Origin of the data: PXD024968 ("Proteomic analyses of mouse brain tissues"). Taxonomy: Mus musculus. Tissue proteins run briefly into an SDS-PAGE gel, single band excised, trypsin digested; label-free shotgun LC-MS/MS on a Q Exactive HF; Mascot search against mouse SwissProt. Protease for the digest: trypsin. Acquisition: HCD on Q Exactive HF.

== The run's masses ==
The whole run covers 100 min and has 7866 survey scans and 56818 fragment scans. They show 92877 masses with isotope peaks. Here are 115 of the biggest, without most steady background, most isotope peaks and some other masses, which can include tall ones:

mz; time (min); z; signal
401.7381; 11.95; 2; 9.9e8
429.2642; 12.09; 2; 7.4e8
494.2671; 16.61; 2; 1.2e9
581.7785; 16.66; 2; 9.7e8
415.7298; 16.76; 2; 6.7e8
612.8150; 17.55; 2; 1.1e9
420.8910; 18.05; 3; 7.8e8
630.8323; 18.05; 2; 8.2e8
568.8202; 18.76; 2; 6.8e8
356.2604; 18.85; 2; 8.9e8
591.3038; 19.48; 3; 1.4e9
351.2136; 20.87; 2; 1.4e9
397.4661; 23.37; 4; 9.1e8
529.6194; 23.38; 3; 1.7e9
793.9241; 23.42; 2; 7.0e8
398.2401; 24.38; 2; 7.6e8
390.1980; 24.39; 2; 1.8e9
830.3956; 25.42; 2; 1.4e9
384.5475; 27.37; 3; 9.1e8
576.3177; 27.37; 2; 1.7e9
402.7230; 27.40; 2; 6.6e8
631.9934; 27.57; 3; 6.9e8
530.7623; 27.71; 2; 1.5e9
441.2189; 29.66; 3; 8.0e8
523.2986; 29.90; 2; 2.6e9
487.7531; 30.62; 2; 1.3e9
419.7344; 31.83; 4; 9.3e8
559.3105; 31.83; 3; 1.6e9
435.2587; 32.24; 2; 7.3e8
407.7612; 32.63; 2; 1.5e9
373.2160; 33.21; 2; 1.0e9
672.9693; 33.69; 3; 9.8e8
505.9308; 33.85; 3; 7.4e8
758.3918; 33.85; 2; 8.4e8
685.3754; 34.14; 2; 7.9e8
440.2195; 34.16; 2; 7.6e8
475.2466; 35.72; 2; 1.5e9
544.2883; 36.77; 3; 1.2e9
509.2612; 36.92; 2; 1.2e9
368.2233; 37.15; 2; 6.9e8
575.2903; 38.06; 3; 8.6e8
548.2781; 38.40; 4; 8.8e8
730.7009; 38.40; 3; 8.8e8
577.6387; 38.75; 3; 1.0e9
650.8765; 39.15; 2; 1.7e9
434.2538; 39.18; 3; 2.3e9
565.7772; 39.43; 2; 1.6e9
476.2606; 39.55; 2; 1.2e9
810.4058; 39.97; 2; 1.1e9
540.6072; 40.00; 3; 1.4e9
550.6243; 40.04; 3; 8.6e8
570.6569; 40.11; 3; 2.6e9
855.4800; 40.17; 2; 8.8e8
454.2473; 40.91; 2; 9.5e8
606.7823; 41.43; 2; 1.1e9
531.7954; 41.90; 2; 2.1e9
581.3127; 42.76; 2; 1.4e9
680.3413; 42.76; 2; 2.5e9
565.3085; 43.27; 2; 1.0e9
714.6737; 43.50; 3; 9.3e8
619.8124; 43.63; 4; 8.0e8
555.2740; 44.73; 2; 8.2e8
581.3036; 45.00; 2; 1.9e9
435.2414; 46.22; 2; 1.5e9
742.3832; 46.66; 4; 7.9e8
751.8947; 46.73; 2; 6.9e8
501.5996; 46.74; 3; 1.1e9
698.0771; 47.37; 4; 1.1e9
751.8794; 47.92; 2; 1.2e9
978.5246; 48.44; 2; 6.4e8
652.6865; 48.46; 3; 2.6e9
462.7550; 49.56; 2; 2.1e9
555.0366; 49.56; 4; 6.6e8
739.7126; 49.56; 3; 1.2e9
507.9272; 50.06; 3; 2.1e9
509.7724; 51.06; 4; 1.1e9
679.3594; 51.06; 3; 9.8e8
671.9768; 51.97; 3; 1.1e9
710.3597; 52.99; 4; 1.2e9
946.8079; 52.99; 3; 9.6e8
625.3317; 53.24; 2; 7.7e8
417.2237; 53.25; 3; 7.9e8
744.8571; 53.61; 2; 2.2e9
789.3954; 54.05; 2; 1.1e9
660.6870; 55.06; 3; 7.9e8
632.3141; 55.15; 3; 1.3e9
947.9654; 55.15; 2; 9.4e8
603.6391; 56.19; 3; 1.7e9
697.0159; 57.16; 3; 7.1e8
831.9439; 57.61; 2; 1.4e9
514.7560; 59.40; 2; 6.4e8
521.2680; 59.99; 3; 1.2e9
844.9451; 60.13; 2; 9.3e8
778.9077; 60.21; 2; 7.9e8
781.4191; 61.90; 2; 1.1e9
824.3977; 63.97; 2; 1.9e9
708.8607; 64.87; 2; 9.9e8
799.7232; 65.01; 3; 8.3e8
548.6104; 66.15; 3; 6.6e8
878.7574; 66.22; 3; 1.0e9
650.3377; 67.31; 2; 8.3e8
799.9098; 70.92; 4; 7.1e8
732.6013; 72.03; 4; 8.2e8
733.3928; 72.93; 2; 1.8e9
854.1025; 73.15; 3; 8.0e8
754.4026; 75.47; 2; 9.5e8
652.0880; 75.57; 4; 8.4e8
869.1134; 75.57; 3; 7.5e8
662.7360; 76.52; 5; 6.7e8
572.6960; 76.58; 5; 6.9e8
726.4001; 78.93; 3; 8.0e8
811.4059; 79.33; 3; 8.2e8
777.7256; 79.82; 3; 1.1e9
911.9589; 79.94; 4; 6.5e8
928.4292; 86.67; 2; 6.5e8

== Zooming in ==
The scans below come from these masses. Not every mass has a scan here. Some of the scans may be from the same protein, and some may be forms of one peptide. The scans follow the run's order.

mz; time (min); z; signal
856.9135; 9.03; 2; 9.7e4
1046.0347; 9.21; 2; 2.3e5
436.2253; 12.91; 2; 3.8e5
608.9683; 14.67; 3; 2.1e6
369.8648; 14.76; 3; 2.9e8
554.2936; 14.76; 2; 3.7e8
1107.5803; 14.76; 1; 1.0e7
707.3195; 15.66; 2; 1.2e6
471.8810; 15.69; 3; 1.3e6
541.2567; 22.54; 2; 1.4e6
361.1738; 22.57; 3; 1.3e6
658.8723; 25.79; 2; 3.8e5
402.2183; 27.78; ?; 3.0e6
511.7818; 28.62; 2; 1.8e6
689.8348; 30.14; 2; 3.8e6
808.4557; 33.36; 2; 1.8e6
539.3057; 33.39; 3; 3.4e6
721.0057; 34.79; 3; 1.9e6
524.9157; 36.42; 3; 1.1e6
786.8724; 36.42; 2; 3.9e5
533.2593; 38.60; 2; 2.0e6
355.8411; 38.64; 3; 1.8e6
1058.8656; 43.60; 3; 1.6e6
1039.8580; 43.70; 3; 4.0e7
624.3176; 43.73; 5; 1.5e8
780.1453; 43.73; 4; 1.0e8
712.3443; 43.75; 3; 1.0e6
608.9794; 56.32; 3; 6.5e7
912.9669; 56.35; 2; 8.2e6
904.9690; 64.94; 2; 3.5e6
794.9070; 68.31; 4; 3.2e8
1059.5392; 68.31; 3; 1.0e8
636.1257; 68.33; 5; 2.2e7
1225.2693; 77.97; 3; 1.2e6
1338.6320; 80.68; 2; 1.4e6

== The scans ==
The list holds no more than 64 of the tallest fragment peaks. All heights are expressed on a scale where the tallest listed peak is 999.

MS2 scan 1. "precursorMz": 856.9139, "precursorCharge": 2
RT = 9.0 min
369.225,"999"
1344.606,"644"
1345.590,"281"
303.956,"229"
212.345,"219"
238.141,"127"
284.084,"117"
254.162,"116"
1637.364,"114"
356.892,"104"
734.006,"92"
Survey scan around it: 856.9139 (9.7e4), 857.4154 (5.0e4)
Top hit: RPKEEDTSAGTGDPPR
Estimated probability: 0.60
Source protein: Ubiquitin carboxyl-terminal hydrolase 5 (Usp5, P56399), if the peptide is right
Ions assigned: b2 (254.16); y3 (369.23); b13 (1344.61)

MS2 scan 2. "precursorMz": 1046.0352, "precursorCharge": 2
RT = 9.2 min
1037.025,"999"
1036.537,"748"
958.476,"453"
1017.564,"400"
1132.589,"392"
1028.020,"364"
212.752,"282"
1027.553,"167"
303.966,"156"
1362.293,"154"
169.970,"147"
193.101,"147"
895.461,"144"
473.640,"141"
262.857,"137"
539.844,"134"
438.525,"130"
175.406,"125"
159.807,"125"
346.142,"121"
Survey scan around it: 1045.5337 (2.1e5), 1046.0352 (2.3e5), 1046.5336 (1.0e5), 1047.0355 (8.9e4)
Top hit: no reliable match

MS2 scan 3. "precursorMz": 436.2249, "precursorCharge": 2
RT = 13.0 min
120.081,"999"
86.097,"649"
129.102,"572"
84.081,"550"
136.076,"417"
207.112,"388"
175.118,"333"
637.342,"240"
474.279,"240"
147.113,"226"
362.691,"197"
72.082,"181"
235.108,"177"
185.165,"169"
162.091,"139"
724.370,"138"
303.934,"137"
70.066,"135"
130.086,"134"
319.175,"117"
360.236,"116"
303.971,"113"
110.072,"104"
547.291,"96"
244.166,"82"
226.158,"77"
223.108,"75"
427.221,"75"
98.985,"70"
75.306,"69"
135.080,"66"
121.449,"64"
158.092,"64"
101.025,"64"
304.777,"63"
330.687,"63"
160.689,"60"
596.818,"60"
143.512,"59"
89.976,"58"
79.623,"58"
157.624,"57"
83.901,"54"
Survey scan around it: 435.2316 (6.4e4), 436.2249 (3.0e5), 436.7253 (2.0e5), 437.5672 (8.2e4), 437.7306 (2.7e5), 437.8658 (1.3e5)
Top hit: FSYNGKR
Estimated probability: 0.99
Source protein: Cytosolic 5'-nucleotidase 3A (Nt5c3a, Q9D020)
Ions assigned: K-NH3 immonium (84.08); F immonium (120.08); Y immonium (136.08); y1-NH3 (158.09); y1 (175.12); a2 (207.11); b2 (235.11); y5^2 (319.18); y3 (360.24); y6^2 (362.69); p-H2O^2 (427.22); y4 (474.28); y5 (637.34); y6 (724.37)

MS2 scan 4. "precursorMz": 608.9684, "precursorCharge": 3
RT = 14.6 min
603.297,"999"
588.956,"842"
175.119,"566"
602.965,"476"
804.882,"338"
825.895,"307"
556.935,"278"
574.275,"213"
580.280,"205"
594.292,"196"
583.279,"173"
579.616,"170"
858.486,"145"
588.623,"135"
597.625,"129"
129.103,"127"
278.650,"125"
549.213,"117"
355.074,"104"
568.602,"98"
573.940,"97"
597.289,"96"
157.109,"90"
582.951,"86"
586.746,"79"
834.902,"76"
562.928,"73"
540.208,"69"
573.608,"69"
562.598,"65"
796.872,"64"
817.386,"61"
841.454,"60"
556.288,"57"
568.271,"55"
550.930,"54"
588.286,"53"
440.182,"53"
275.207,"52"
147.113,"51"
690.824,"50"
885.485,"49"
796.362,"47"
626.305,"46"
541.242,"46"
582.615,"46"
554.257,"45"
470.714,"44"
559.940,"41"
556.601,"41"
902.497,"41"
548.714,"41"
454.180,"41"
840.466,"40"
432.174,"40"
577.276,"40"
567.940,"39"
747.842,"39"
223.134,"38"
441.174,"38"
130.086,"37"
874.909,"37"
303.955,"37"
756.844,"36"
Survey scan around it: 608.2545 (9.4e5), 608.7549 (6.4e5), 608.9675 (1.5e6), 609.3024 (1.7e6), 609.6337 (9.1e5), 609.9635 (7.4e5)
Top hit: no peptide assigned

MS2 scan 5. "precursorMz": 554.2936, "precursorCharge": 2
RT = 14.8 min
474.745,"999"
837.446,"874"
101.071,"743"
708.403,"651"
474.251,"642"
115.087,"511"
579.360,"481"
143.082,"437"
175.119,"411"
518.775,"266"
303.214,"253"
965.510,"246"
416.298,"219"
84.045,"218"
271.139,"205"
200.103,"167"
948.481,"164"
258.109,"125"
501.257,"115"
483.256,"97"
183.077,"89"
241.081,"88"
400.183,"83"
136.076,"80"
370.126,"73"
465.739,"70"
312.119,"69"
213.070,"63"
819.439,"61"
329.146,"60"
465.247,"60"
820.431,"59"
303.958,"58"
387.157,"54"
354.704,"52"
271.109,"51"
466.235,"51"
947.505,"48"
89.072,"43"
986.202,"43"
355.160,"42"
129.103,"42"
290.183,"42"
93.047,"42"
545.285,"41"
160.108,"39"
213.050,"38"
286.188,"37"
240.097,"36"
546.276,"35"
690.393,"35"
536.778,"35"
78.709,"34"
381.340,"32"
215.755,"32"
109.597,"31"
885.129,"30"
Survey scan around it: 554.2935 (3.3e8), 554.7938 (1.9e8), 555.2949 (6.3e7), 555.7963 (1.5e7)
Top hit: AAQEEYIKR
Estimated probability: 0.99
Source protein: Fructose-bisphosphate aldolase A (Aldoa, P05064)
Ions assigned: E-H2O immonium (84.05); Q immonium (101.07); a2 (115.09); Y immonium (136.08); b2 (143.08); y1 (175.12); int AQ (200.10); int QE-H2O (240.10); int QE (258.11); b3 (271.14); y2-NH3 (286.19); y4^2 (290.18); y2 (303.21); int AQE (329.15); y5^2 (354.70); b4 (400.18); y3 (416.30); y7-H2O^2 (474.25); y7-NH3^2 (474.75); y7^2 (483.26); y8^2 (518.78); p-H2O^2 (545.29); y4 (579.36); y5-H2O (690.39); y5 (708.40); y6-H2O (819.44); y6 (837.45); y7-NH3 (948.48); y7 (965.51)

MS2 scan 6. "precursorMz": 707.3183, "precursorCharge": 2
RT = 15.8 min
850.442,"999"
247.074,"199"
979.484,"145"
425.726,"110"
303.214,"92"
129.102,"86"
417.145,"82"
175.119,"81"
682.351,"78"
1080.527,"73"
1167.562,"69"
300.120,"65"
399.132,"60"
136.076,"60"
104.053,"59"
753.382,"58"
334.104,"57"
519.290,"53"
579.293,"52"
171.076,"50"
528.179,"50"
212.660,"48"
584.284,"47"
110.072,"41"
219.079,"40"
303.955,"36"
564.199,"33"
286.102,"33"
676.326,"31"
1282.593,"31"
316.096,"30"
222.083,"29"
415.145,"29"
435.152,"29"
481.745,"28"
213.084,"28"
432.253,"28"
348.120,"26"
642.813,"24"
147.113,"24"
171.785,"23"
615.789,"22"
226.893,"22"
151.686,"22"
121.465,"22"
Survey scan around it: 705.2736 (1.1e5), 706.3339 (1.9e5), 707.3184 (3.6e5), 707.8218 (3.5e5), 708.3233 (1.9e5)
Top hit: MDSTEPAYSEKR
Estimated probability: 0.99
Source protein: Elongation factor 1-alpha 2 (Eef1a2, P62631)
Ions assigned: M immonium (104.05); Y immonium (136.08); y1 (175.12); a2 (219.08); b2 (247.07); y2 (303.21); b3-H2O (316.10); b3 (334.10); b4-H2O (417.15); y7^2 (425.73); y3 (432.25); b4 (435.15); y4 (519.29); b5 (564.20); y10^2 (584.28); int PAYSEK (676.33); y5 (682.35); y6 (753.38); y7 (850.44); y8 (979.48); y9 (1080.53); y10 (1167.56); y11 (1282.59)

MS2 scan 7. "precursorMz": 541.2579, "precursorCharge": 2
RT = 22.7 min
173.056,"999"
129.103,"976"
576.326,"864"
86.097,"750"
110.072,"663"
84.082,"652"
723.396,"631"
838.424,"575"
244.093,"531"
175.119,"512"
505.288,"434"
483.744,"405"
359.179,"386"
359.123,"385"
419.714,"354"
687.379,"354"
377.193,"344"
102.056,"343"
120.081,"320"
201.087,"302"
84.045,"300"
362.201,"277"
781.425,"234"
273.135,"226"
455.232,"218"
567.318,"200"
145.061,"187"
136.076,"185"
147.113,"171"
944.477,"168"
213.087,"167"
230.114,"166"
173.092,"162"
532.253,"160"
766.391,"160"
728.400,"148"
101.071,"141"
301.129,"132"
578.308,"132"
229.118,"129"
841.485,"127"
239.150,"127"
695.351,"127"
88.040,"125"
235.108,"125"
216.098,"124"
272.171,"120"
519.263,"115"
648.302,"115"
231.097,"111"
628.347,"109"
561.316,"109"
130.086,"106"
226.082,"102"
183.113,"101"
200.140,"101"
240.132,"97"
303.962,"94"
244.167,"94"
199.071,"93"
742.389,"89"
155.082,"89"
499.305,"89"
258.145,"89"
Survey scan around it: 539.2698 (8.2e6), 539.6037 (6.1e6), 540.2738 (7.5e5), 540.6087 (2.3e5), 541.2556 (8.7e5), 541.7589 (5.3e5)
Top hit: DGADFAKW(ox)R
Estimated probability: 0.90
Source protein: Fructose-bisphosphate aldolase A (Aldoa, P05064) (or a close relative)
Ions assigned: K-NH3 immonium (84.08); a1 (88.04); F immonium (120.08); a2 (145.06); b2 (173.06); y1 (175.12); int AK (200.14); a3 (216.10); b3-H2O (226.08); b3 (244.09); b4 (359.12); y5^2 (362.20); y2 (377.19); y6^2 (419.71); y7^2 (455.23); y8^2 (483.74); y3 (505.29); p-H2O^2 (532.25); y4 (576.33); y5 (723.40); y6 (838.42)

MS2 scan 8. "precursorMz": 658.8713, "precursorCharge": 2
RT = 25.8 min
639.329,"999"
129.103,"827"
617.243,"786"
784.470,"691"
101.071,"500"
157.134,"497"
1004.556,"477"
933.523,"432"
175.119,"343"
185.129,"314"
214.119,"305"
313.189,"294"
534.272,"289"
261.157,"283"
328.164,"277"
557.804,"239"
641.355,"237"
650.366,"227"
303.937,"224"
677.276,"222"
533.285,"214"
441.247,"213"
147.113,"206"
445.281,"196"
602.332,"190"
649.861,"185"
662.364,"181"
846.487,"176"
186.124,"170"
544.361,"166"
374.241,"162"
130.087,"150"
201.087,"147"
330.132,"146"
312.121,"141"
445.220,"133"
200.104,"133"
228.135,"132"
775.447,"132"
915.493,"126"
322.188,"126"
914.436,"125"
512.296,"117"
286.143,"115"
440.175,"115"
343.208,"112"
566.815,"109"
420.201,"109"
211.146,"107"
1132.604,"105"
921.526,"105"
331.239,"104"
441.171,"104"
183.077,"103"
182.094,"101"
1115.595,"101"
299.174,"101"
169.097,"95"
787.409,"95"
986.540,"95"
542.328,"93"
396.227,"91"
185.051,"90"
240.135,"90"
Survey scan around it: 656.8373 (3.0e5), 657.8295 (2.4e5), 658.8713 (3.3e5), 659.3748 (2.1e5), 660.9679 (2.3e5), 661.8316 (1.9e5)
Top hit: ALQASALKAW(ox)GGK
Estimated probability: 0.75
Source protein: Fructose-bisphosphate aldolase A (Aldoa, P05064), if the peptide is right
Ions assigned: Q immonium (101.07); y1-H2O (129.10); y1-NH3 (130.09); y1 (147.11); a2 (157.13); b2 (185.13); y2-H2O (186.12); y3 (261.16); b3 (313.19); y4-H2O (445.22); y5 (534.27); y11-H2O^2 (557.80); y11^2 (566.82); p-H2O^2 (649.86); p-NH3^2 (650.37); y6 (662.36); y7 (775.45); y8 (846.49); y9 (933.52); y10-H2O (986.54); y10 (1004.56); y11-NH3 (1115.60); y11 (1132.60)

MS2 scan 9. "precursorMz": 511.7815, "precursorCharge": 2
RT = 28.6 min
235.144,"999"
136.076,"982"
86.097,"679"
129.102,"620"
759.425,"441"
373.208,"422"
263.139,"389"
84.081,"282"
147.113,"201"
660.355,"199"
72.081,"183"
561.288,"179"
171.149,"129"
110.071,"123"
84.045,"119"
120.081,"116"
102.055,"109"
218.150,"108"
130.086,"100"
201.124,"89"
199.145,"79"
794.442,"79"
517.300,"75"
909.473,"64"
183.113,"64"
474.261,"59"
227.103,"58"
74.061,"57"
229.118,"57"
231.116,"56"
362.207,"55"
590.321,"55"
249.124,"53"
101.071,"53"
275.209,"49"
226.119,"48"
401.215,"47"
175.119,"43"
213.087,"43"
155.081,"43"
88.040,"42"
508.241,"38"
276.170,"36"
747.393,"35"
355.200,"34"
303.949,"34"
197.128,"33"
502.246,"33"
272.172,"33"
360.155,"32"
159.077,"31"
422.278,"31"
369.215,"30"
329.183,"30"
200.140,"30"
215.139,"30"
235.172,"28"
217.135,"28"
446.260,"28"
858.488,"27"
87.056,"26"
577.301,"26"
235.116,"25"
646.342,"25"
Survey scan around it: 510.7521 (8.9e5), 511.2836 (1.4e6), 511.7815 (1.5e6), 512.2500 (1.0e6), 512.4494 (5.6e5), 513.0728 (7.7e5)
Top hit: YVVVSTPEK via the M+1 peak
Estimated probability: 0.90
Alternatives: IDGSLDFKK, probability 0.05
More than one sequence is compatible with the scan.
Source protein: Basigin (Bsg, P18572)
Ions assigned under the best match: V immonium (72.08); T immonium (74.06); E-H2O immonium (84.05); K-NH3 immonium (84.08); E immonium (102.06); y1-H2O (129.10); y1-NH3 (130.09); Y immonium (136.08); y1 (147.11); int VV-CO (171.15); int VV (199.15); int PE (227.10); y4-NH3^2 (229.12); a2 (235.14); b2 (263.14); y3-H2O (355.20); b3 (362.21); y3 (373.21); y4 (474.26); y5 (561.29); y6 (660.36); y7 (759.43); y8 (858.49)

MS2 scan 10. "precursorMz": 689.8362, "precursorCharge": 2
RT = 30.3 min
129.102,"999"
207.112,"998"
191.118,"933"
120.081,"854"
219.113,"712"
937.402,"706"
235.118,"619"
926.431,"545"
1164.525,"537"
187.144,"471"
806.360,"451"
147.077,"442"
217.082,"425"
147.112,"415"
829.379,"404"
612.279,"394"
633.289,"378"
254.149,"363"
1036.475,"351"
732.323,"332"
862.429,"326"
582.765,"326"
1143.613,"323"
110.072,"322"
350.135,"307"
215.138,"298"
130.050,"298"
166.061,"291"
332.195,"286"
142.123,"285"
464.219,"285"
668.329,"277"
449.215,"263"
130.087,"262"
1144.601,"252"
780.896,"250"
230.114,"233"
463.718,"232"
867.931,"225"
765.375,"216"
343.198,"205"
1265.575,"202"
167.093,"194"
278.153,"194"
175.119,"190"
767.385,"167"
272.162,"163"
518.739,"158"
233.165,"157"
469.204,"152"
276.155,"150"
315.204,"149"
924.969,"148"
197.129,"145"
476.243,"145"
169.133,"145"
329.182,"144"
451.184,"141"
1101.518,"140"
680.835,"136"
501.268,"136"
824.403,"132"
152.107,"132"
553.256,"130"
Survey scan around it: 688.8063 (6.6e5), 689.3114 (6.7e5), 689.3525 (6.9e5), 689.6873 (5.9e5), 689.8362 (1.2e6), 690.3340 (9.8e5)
Top hit: none found

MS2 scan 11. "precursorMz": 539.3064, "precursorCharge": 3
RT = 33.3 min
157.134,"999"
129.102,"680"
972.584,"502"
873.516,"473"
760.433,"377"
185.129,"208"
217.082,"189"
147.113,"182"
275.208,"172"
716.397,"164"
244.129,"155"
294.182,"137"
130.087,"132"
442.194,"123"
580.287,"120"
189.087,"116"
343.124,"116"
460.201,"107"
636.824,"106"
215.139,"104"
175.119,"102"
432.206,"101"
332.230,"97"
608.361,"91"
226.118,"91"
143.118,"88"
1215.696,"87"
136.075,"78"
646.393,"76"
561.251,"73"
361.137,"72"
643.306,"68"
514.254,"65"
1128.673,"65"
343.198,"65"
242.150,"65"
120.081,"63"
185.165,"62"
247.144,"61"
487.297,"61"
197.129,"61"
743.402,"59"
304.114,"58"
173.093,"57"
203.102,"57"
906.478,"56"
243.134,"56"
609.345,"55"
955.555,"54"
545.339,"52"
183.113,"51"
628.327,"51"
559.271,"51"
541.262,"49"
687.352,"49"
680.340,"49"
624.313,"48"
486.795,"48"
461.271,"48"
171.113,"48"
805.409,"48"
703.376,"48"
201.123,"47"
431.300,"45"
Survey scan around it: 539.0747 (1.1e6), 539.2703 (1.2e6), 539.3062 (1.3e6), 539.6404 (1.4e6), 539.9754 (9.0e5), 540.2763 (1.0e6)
Top hit: AISESGVVINTNVGKK
Estimated probability: 0.99
Source protein: Carboxylesterase 1C (Ces1c, P23953)
Ions assigned: y1-H2O (129.10); y1-NH3 (130.09); y1 (147.11); a2 (157.13); int IS-H2O (183.11); b2 (185.13); int SE-CO (189.09); int IS (201.12); int SE (217.08); int SGV-H2O (226.12); int SGV (244.13); y2 (275.21); int SES (304.11); y3 (332.23); int SGVV (343.20); int SESG (361.14); y4 (431.30); y9^2 (486.80); y5 (545.34); y12^2 (608.36); y6 (646.39); y14^2 (716.40); b8 (743.40); y7 (760.43); y8 (873.52); y9-NH3 (955.56); y9 (972.58); y11 (1128.67); y12 (1215.70)

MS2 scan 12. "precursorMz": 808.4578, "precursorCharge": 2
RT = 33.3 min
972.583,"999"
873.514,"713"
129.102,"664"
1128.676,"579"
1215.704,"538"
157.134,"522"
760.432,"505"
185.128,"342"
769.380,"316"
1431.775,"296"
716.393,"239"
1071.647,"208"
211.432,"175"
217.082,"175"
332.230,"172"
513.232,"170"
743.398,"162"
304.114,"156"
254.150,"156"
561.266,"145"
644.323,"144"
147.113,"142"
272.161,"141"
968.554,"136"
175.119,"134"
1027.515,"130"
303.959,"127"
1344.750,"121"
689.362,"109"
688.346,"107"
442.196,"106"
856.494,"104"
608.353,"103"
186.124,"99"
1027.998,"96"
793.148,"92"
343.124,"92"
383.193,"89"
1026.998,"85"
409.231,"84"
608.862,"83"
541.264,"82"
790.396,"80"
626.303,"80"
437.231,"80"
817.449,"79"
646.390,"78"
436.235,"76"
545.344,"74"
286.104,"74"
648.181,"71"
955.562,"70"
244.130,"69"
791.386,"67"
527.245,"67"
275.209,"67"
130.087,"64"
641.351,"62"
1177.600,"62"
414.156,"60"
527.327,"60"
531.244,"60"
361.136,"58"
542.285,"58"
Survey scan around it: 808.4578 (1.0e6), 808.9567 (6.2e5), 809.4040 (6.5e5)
Same neutral mass as scan 11, in a different charge state and at about the same time. The peaks in common include that scan's y6, y7, y8, y9, y11, y12, y12^2 and y14^2.
Top hit: AISESGVVINTNVGKK
Estimated probability: 0.99
Source protein: Carboxylesterase 1C (Ces1c, P23953)
Ions assigned: y1-H2O (129.10); y1-NH3 (130.09); y1 (147.11); a2 (157.13); b2 (185.13); int GK (186.12); int SE (217.08); int SGV (244.13); b3-H2O (254.15); b3 (272.16); y2 (275.21); int SES-H2O (286.10); int SES (304.11); y3 (332.23); int SESG (361.14); b4-H2O (383.19); b6-H2O (527.25); y10-H2O^2 (527.33); y5 (545.34); y12^2 (608.35); b7 (644.32); y6 (646.39); y14^2 (716.39); b8 (743.40); y7 (760.43); y8 (873.51); y9-NH3 (955.56); y9 (972.58); y10 (1071.65); y11 (1128.68); y12 (1215.70); y13 (1344.75); y14 (1431.78)

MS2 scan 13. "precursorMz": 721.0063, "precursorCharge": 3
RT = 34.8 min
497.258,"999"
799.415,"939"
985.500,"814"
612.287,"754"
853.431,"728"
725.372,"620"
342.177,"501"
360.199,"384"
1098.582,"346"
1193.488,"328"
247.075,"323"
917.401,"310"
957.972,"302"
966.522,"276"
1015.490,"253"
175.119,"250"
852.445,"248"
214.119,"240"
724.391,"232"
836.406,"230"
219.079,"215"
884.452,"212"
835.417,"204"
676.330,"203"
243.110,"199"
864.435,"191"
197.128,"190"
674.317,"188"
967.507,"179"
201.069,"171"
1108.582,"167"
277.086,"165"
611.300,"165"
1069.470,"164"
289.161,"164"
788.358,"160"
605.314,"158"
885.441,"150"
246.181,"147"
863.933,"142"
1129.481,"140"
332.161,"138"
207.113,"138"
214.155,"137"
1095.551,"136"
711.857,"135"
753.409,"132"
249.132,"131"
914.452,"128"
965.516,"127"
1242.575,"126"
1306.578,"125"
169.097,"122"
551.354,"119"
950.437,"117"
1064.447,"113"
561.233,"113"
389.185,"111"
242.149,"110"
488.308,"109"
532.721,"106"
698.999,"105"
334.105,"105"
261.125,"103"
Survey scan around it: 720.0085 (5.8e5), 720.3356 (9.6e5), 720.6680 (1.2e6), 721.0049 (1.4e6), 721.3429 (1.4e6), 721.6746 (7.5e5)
Relative to scan 6, the neutral mass is about 747.38 Da heavier. Recurring here: scan 6's b2 and b3. Moved by the same mass, divided by the ion's charge: scan 6's y7^2 to 799.42 (y13^2 here), y10^2 to 957.97 (y16^2 here).
Top hit: MDSTEPAYSEKRYDEIVK
Estimated probability: 0.90
Source protein: Elongation factor 1-alpha 2 (Eef1a2, P62631)
Ions assigned: a2 (219.08); y2 (246.18); b2 (247.08); b3 (334.11); y4 (488.31); y13^2 (799.42); y14^2 (863.93); y14^2 13C (864.44); y15^2 (914.45); y16^2 (957.97); y17^2 (1015.49)

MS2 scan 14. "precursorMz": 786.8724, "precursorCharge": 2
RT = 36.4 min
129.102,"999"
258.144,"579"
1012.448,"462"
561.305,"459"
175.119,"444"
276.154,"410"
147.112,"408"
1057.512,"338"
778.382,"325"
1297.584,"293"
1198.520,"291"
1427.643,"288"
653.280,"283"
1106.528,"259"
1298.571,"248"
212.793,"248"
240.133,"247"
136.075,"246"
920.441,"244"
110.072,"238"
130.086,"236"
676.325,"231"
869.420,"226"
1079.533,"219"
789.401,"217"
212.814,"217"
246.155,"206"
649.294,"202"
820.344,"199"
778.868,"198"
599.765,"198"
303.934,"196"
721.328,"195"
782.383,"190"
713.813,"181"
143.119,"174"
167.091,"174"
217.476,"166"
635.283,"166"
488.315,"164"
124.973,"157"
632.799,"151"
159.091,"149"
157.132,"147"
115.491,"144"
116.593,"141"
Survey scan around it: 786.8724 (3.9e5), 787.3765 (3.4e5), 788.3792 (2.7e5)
Top hit: KEEEHMIDWVEK
Estimated probability: 0.99
Source protein: ATP synthase peripheral stalk subunit b, mitochondrial (Atp5pb, Q9CQQ7)
Ions assigned: H immonium (110.07); y1-H2O (129.10); y1-NH3 (130.09); y1 (147.11); W immonium (159.09); b2-H2O (240.13); b2 (258.14); y2 (276.15); y4 (561.31); b9^2 (599.77); b5-H2O (635.28); b10^2 (649.29); b5 (653.28); y5 (676.33); b11^2 (713.81); y6 (789.40); y7 (920.44); b8 (1012.45); y8 (1057.51); b9 (1198.52); b10 (1297.58); y10-NH3 (1298.57); y11-NH3 (1427.64)

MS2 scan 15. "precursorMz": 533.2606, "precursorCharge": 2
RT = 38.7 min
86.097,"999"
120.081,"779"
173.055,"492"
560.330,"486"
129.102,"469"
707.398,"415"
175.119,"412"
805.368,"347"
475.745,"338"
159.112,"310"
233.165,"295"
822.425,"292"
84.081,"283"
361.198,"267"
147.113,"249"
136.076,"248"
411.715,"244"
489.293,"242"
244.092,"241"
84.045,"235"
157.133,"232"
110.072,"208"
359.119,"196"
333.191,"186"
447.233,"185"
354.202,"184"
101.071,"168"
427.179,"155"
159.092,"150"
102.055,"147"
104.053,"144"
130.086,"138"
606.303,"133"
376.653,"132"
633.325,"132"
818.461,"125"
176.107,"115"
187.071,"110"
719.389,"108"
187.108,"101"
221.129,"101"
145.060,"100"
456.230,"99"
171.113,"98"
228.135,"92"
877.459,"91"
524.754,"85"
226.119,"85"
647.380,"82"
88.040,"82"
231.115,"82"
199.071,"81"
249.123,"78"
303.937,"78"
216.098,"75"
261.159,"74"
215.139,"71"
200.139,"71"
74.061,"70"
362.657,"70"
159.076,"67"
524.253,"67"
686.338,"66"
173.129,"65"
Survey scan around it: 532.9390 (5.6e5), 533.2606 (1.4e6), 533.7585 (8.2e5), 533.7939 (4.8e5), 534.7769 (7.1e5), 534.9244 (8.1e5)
Against scan 7, this peptide measures about 15.99 Da lighter. Shared peaks include scan 7's b2, b3, b4 and y1. Shifted by that mass, divided by the ion's charge: scan 7's y2 to 361.20, y3 to 489.29, y4 to 560.33, y5 to 707.40, y5^2 to 354.20.
Top hit: DGADFAKWR
Estimated probability: 0.99
Source protein: Fructose-bisphosphate aldolase A (Aldoa, P05064) (or a close relative)
Ions assigned: K-NH3 immonium (84.08); a1 (88.04); F immonium (120.08); a2 (145.06); int AD-CO (159.08); W immonium (159.09); b2 (173.06); y1 (175.12); int AD (187.07); int AK (200.14); a3 (216.10); b3 (244.09); y5^2 (354.20); b4 (359.12); y2 (361.20); y6^2 (411.72); y7^2 (447.23); y8^2 (475.75); y3 (489.29); p-H2O^2 (524.25); p-H2O^2 13C (524.75); y4 (560.33); y5 (707.40); y6 (822.43)

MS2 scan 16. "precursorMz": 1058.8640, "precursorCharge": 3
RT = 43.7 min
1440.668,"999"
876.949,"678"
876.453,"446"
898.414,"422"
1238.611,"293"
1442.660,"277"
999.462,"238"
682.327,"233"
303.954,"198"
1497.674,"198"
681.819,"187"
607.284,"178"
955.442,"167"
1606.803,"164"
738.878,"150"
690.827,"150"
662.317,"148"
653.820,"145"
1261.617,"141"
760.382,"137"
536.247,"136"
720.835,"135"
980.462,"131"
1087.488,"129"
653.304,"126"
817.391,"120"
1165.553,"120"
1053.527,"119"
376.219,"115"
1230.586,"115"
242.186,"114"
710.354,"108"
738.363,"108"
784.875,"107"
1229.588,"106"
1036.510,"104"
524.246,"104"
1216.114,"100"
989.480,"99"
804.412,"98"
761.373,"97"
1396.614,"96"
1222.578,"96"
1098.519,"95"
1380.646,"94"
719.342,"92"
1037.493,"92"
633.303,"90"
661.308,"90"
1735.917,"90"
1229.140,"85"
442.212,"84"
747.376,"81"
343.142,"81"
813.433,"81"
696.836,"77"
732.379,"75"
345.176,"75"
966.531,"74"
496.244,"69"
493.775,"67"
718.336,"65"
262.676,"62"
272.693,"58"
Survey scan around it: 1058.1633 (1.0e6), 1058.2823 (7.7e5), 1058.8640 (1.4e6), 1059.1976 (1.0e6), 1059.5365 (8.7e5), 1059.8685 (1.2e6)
Top hit: ALSDHH(cam)VYLEGTLLKPNMVTPGHAC(cam)TQK
Estimated probability: 0.65
Alternatives: ALSDH(cam)HVYLEGTLLKPNMVTPGHAC(cam)TQK, probability 0.05
The doubt is over which residue is modified.
Source protein: Fructose-bisphosphate aldolase A (Aldoa, P05064), if the peptide is right
Ions assigned under the best match: int LK (242.19); int PNM (343.14); y3 (376.22); int PNMV (442.21); b5 (524.25); y4 (536.25); y5 (607.28); b12-H2O^2 (681.82); b12-H2O^2 13C (682.33); b12^2 (690.83); b6 (718.34); y13^2 (720.84); b13-H2O^2 (738.36); b13^2 (747.38); y14^2 (784.88); b7 (817.39); y8 (898.41); b8 (980.46); y9 (999.46); y10 (1098.52); b22^2 (1216.11); b10 (1222.58); y22^2 (1229.14); y11 (1229.59); y11 13C (1230.59); b11-H2O (1261.62); b12 (1380.65); y13 (1440.67); b14 (1606.80)

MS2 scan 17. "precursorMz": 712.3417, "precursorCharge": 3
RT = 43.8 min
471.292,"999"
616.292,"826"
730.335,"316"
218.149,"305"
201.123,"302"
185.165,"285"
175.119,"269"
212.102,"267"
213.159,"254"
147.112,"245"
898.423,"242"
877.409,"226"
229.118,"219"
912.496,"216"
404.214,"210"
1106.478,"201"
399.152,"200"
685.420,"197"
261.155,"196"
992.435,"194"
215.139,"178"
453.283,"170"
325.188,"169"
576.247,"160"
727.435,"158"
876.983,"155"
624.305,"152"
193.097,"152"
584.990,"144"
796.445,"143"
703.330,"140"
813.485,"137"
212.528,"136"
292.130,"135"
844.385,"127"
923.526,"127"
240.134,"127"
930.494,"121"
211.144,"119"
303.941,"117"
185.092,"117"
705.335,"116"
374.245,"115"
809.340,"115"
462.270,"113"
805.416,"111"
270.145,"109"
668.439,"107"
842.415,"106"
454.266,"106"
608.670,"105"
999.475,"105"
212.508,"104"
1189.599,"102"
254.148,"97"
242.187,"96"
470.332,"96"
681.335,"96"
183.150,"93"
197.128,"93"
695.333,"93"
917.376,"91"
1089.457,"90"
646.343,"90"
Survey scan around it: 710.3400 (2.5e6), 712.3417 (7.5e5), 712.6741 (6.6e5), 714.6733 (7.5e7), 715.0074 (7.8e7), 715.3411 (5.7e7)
Top hit: VELKGTVC(cam)AANDFNPDADAK
Estimated probability: 0.99
Source protein: Annexin A6 (Anxa6, P14824)
Ions assigned: y1 (147.11); a2 (201.12); y2 (218.15); b2 (229.12); int PDAD (399.15); y4 (404.21); y6 (616.29); b7 (727.44); y7 (730.34); y8 (877.41); y9 (992.44); y10-NH3 (1089.46); y10 (1106.48)

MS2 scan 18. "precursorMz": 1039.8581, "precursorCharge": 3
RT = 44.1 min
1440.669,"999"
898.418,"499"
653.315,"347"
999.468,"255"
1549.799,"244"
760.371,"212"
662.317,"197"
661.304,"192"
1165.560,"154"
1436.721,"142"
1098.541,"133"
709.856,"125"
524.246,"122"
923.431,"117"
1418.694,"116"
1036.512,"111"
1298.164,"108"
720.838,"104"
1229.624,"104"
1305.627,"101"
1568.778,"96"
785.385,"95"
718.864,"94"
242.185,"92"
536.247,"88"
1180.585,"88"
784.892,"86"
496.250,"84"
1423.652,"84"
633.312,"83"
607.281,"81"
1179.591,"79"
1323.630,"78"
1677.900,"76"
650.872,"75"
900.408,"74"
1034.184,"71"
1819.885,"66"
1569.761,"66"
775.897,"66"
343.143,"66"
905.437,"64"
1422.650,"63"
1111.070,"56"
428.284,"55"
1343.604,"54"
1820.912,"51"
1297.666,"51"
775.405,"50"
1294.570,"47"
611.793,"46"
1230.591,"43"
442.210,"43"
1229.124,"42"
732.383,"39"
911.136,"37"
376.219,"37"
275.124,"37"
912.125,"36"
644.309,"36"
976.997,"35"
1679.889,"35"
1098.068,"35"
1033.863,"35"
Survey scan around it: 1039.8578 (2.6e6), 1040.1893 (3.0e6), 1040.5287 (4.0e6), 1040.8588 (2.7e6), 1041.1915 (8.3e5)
Top hit: ALSDHHVYLEGTLLKPNMVTPGHAC(cam)TQK
Estimated probability: 0.99
Source protein: Fructose-bisphosphate aldolase A (Aldoa, P05064)
Ions assigned: int LK (242.19); int HH (275.12); int PNM (343.14); y3 (376.22); int PNMV (442.21); a5 (496.25); b5 (524.25); y4 (536.25); y5 (607.28); b11^2 (611.79); a6 (633.31); b12-H2O^2 (653.32); b6 (661.30); b12^2 (662.32); b13-H2O^2 (709.86); b13^2 (718.86); y13^2 (720.84); b7 (760.37); b14^2 (775.41); y14^2 (784.89); y8 (898.42); b8-H2O (905.44); b8 (923.43); y18^2 (977.00); y9 (999.47); p-H2O^3 (1033.86); p-NH3^3 (1034.18); b9 (1036.51); y20^2 (1098.07); y10 (1098.54); b10 (1165.56); y21^2 (1179.59); y22^2 (1229.12); y22^2 13C (1229.62); y23^2 (1297.67); y23^2 13C (1298.16); b12-H2O (1305.63); b12 (1323.63); y12 (1343.60); b13-H2O (1418.69); y13-H2O (1422.65); y13-NH3 (1423.65); b13 (1436.72); y13 (1440.67); b14 (1549.80); y14 (1568.78); b15 (1677.90)

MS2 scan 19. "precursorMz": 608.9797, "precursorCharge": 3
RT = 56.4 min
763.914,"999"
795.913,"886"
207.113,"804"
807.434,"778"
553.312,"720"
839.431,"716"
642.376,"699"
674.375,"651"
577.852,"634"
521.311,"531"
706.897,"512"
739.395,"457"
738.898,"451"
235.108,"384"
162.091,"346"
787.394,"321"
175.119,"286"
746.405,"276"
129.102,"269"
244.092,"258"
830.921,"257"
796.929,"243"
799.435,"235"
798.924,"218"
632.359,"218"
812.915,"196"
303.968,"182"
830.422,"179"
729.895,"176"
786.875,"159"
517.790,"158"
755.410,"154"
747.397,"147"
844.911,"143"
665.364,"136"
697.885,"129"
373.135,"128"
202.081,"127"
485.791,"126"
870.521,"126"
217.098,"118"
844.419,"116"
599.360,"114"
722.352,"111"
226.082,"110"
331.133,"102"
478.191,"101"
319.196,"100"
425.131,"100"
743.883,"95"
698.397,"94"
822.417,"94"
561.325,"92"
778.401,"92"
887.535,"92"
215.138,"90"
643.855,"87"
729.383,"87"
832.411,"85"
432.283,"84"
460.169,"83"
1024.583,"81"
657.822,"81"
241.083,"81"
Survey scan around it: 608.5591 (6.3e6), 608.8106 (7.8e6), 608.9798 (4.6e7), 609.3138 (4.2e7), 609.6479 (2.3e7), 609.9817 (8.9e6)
Top hit: FSNEEIAM(ox)ATVTALRR
Estimated probability: 0.99
Source protein: Fructose-bisphosphate aldolase A (Aldoa, P05064)
Ions assigned: y1 (175.12); a2 (207.11); b2-H2O (217.10); b2 (235.11); int NEE (373.14); int SNEE (460.17); b4 (478.19); y9-CH4SO^2 (485.79); y9^2 (517.79); y10-CH4SO^2 (521.31); y10^2 (553.31); y5-NH3 (599.36); y12-CH4SO^2 (642.38); y12-H2O^2 (665.36); y12^2 (674.38); y13-CH4SO^2 (706.90); y13-H2O^2 (729.90); y13^2 (738.90); y13^2 13C (739.40); y14-CH4SO^2 (763.91); y14-NH3^2 (787.39); y14^2 (795.91); y15-CH4SO^2 (807.43); y15-H2O^2 (830.42); y15-NH3^2 (830.92); y15^2 (839.43); y8-NH3 (870.52); y8 (887.54)

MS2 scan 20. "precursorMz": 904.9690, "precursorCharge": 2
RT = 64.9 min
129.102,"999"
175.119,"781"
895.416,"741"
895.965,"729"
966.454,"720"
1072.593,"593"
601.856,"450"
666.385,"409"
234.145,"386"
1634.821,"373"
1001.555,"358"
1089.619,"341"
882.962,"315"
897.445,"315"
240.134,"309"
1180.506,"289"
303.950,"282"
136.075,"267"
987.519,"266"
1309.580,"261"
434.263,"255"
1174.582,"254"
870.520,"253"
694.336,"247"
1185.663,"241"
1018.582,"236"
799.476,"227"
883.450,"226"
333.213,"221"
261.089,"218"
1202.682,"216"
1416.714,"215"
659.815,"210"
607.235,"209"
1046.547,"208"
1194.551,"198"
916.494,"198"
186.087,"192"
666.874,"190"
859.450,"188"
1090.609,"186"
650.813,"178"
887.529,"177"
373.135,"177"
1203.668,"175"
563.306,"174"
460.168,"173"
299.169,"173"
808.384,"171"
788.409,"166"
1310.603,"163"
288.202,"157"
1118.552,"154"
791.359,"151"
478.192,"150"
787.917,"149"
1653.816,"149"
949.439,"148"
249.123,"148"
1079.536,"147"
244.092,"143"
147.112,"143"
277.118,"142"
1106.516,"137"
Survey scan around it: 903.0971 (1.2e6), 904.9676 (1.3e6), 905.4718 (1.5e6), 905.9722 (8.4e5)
Compared with scan 19, the neutral mass is about 15.99 Da lighter. Shared peaks include that scan's b4 and y1. Shifted by that mass, divided by the ion's charge: scan 19's y14^2 to 787.92.
Top hit: FSNEEIAMATVTALRR
Estimated probability: 0.90
Source protein: Fructose-bisphosphate aldolase A (Aldoa, P05064)
Ions assigned: y1 (175.12); int NEE (373.14); int SNEE (460.17); b4 (478.19); y11^2 (601.86); b5 (607.24); y14^2 (787.92); b7 (791.36); y7-NH3 (799.48); y8-NH3 (870.52); p-H2O^2 (895.97); y9-NH3 (1001.56); y9 (1018.58); y10-NH3 (1072.59); y10 (1089.62); b15 (1634.82)

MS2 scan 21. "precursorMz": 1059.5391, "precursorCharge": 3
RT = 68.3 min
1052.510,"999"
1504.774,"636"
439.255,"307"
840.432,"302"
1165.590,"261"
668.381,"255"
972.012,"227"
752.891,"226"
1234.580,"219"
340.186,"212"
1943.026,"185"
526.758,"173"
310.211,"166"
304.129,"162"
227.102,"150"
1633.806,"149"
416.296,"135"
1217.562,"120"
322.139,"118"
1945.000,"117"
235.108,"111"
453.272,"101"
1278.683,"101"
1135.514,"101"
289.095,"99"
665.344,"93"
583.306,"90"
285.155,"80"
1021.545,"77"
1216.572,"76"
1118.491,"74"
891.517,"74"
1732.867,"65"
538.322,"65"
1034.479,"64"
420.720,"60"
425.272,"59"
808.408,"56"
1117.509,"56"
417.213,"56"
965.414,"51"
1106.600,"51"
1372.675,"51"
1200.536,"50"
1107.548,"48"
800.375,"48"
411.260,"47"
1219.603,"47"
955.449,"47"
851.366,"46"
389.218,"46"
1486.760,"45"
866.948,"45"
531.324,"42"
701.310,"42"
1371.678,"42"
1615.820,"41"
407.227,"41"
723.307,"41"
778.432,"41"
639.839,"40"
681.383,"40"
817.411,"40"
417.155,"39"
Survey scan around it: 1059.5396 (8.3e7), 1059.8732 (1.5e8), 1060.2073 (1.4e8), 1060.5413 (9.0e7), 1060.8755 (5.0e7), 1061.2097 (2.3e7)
Top hit: YASIC(cam)QQNGIVPIVEPEILPDGDHDLKR
Estimated probability: 0.99
Source protein: Fructose-bisphosphate aldolase A (Aldoa, P05064) (or a close relative)
Ions assigned: int EP (227.10); b2 (235.11); int NGI (285.16); int C(cam)Q (289.10); b3-H2O (304.13); int IVP (310.21); b3 (322.14); int PEI (340.19); y3 (416.30); int C(cam)QQ (417.16); b4-H2O (417.21); y7^2 (420.72); int PIVE (439.26); int PEIL (453.27); y9^2 (526.76); y4 (531.32); y10^2 (583.31); y11^2 (639.84); int PIVEPE (665.34); y5 (668.38); b6 (723.31); y13^2 (752.89); y14-H2O^2 (808.41); y14^2 (817.41); y7 (840.43); b7 (851.37); y15^2 (866.95); y8 (955.45); b8 (965.41); y17^2 (972.01); y18^2 (1021.55); y9 (1052.51); y20^2 (1106.60); b10-H2O (1117.51); b10-NH3 (1118.49); b10 (1135.51); y10 (1165.59); b11-H2O (1216.57); b11-NH3 (1217.56); b11 (1234.58); y11 (1278.68); y24^2 (1371.68); y13-H2O (1486.76); y13 (1504.77); y14-H2O (1615.82); y14 (1633.81); y15 (1732.87); y17 (1943.03)

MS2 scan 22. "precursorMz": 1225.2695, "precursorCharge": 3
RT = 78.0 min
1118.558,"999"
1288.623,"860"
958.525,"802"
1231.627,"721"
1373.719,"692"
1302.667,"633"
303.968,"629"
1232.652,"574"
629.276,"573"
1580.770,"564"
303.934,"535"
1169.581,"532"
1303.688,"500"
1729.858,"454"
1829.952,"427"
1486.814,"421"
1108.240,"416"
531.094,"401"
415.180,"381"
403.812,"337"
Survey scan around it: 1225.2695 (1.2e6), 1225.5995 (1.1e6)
Top hit: not identified

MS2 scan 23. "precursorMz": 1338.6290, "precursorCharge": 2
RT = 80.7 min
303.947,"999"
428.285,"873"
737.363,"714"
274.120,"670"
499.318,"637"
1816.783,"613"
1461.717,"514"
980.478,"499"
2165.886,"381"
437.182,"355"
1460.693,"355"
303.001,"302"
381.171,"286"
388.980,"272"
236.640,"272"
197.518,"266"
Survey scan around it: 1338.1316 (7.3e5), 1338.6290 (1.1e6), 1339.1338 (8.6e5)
Top hit: no peptide assigned

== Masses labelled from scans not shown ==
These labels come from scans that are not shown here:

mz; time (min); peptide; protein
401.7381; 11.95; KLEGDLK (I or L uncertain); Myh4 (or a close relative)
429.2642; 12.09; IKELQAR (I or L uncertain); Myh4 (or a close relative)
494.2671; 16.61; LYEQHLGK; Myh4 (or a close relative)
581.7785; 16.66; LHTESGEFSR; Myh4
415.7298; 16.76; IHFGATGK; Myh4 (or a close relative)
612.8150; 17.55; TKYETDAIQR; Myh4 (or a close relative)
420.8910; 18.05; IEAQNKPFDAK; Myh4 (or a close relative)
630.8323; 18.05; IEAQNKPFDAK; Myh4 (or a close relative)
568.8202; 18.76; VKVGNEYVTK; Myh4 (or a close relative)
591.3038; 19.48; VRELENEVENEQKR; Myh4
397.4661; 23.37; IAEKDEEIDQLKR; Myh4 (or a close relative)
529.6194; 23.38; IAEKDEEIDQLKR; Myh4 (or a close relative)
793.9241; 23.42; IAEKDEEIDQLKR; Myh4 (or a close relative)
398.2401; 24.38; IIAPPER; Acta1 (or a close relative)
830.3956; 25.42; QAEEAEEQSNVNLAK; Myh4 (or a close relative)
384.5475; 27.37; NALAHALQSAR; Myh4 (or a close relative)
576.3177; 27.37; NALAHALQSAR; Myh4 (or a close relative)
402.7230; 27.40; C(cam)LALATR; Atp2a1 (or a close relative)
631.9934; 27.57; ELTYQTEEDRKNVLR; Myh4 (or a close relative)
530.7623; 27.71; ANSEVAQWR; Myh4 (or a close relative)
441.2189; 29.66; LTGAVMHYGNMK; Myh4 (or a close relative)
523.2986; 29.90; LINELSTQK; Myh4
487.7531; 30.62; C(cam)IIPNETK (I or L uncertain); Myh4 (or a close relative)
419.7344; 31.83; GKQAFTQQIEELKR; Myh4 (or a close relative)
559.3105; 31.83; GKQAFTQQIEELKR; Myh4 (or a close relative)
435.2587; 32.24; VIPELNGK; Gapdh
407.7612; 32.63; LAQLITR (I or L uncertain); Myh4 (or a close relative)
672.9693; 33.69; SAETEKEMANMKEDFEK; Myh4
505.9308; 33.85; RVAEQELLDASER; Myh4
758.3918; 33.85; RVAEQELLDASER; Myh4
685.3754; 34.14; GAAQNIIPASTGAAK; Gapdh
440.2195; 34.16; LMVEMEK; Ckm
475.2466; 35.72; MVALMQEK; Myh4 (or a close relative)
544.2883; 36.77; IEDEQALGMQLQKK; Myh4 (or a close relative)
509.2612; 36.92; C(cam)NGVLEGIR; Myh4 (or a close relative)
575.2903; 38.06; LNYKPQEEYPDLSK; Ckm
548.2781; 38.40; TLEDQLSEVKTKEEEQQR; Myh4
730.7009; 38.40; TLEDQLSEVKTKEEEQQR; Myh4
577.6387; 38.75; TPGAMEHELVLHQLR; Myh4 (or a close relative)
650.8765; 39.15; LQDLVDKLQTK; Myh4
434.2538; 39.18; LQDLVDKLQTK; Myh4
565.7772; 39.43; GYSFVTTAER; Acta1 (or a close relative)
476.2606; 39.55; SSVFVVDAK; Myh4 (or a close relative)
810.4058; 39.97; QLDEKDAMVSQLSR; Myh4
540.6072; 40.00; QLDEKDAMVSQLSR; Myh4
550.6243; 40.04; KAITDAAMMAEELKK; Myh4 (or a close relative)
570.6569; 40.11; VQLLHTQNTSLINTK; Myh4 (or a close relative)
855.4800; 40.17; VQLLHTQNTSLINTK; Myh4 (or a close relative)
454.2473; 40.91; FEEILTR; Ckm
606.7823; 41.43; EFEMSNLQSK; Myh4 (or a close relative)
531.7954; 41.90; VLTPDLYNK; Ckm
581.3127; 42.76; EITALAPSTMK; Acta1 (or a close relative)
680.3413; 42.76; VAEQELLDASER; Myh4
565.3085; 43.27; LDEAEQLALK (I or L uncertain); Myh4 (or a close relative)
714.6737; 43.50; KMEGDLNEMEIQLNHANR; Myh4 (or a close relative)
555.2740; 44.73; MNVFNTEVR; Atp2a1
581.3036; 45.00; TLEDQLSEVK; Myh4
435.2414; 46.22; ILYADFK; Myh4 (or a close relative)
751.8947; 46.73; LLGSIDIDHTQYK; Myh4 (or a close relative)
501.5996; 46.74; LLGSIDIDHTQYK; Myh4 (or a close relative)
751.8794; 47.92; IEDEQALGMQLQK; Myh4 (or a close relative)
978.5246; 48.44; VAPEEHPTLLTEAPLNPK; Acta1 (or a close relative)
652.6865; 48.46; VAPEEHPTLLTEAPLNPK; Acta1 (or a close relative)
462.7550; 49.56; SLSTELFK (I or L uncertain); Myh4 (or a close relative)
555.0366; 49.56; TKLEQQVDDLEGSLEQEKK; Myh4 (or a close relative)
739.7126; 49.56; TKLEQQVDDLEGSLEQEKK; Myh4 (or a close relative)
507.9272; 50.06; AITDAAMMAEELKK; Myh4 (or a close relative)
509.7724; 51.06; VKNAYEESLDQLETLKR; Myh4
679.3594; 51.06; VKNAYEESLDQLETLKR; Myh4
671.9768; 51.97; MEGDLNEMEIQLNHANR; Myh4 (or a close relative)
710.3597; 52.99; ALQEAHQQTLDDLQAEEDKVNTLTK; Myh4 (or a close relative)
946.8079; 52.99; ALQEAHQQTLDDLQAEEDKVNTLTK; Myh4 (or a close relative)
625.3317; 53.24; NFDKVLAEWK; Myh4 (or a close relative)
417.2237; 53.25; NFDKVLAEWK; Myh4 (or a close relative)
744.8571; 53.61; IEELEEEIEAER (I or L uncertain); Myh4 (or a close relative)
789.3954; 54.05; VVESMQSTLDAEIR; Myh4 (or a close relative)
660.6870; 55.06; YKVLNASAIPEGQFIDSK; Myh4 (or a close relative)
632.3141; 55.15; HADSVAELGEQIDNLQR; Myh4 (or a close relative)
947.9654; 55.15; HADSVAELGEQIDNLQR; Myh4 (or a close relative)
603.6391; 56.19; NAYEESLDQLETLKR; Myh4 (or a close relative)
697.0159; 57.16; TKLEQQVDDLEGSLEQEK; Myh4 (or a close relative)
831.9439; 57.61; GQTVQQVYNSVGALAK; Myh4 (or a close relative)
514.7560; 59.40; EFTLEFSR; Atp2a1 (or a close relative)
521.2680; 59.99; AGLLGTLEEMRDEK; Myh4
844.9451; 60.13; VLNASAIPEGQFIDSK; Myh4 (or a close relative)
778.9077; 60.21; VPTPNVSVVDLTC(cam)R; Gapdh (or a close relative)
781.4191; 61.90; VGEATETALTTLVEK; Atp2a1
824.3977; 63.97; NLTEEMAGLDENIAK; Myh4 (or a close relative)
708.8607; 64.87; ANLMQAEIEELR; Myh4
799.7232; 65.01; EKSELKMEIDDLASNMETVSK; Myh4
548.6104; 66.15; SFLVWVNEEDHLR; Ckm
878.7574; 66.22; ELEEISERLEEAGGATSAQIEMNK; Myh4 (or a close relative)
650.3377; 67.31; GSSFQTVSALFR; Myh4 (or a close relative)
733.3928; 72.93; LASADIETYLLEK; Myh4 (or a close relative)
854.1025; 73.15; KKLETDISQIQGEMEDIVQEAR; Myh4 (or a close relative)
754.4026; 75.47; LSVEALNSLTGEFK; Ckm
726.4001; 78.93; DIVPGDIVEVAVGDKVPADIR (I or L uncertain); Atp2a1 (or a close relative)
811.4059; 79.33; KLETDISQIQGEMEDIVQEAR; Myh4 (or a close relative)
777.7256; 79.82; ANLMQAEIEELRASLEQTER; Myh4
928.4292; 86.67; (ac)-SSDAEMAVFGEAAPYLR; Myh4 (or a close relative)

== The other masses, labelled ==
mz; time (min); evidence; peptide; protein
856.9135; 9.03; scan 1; RPKEEDTSAGTGDPPR (uncertain); Usp5, if the peptide is right
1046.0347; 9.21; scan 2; unknown; -
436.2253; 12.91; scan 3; FSYNGKR; Nt5c3a
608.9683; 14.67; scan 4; unknown; -
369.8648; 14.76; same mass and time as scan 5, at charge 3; AAQEEYIKR; Aldoa
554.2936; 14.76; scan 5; AAQEEYIKR; Aldoa
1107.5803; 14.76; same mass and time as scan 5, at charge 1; AAQEEYIKR; Aldoa
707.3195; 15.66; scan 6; MDSTEPAYSEKR; Eef1a2
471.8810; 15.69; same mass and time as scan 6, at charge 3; MDSTEPAYSEKR; Eef1a2
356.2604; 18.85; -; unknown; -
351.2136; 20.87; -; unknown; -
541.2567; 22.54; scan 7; DGADFAKW(ox)R; Aldoa (or a close relative)
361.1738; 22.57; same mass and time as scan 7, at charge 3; DGADFAKW(ox)R; Aldoa (or a close relative)
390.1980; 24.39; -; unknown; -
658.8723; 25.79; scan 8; ALQASALKAW(ox)GGK (uncertain); Aldoa, if the peptide is right
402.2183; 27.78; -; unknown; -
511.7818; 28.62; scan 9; YVVVSTPEK via the M+1 peak; Bsg
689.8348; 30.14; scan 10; unknown; -
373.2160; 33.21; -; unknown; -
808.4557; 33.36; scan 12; AISESGVVINTNVGKK; Ces1c
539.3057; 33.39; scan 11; AISESGVVINTNVGKK; Ces1c
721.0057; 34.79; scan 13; MDSTEPAYSEKRYDEIVK; Eef1a2
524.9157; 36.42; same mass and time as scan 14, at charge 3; KEEEHMIDWVEK; Atp5pb
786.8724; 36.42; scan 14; KEEEHMIDWVEK; Atp5pb
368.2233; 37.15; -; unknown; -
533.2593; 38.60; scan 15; DGADFAKWR; Aldoa (or a close relative)
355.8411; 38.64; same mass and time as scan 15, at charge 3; DGADFAKWR; Aldoa (or a close relative)
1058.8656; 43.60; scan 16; ALSDHH(cam)VYLEGTLLKPNMVTPGHAC(cam)TQK (uncertain); Aldoa, if the peptide is right
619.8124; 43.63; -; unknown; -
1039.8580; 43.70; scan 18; ALSDHHVYLEGTLLKPNMVTPGHAC(cam)TQK; Aldoa
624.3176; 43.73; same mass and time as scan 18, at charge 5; ALSDHHVYLEGTLLKPNMVTPGHAC(cam)TQK; Aldoa
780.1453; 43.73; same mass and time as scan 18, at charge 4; ALSDHHVYLEGTLLKPNMVTPGHAC(cam)TQK; Aldoa
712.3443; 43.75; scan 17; VELKGTVC(cam)AANDFNPDADAK; Anxa6
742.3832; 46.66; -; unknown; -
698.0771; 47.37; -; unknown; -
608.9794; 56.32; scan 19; FSNEEIAM(ox)ATVTALRR; Aldoa
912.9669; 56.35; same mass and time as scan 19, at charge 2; FSNEEIAM(ox)ATVTALRR; Aldoa
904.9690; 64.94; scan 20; FSNEEIAMATVTALRR; Aldoa
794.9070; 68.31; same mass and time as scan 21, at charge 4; YASIC(cam)QQNGIVPIVEPEILPDGDHDLKR; Aldoa (or a close relative)
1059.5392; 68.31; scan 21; YASIC(cam)QQNGIVPIVEPEILPDGDHDLKR; Aldoa (or a close relative)
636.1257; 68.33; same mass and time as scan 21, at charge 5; YASIC(cam)QQNGIVPIVEPEILPDGDHDLKR; Aldoa (or a close relative)
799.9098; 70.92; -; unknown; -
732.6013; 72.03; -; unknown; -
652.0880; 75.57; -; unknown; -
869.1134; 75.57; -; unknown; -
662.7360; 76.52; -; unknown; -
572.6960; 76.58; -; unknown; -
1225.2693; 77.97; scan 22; unknown; -
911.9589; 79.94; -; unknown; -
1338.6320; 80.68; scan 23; unknown; -

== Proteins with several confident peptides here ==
- Scans 5, 7, 15, 18, 19, 20 and 21: 5 peptides of Fructose-bisphosphate aldolase A (Aldoa, P05064). These scans cover residues 141-149, 174-201, 216-259 and 323-331 of its 364 residues. 2 of the peptides could also come from a close relative. Scans 8 and 16 may belong here too.
- Scans 6 and 13: 2 peptides of Elongation factor 1-alpha 2 (Eef1a2, P62631). These scans cover residues 155-172 of its 463 residues.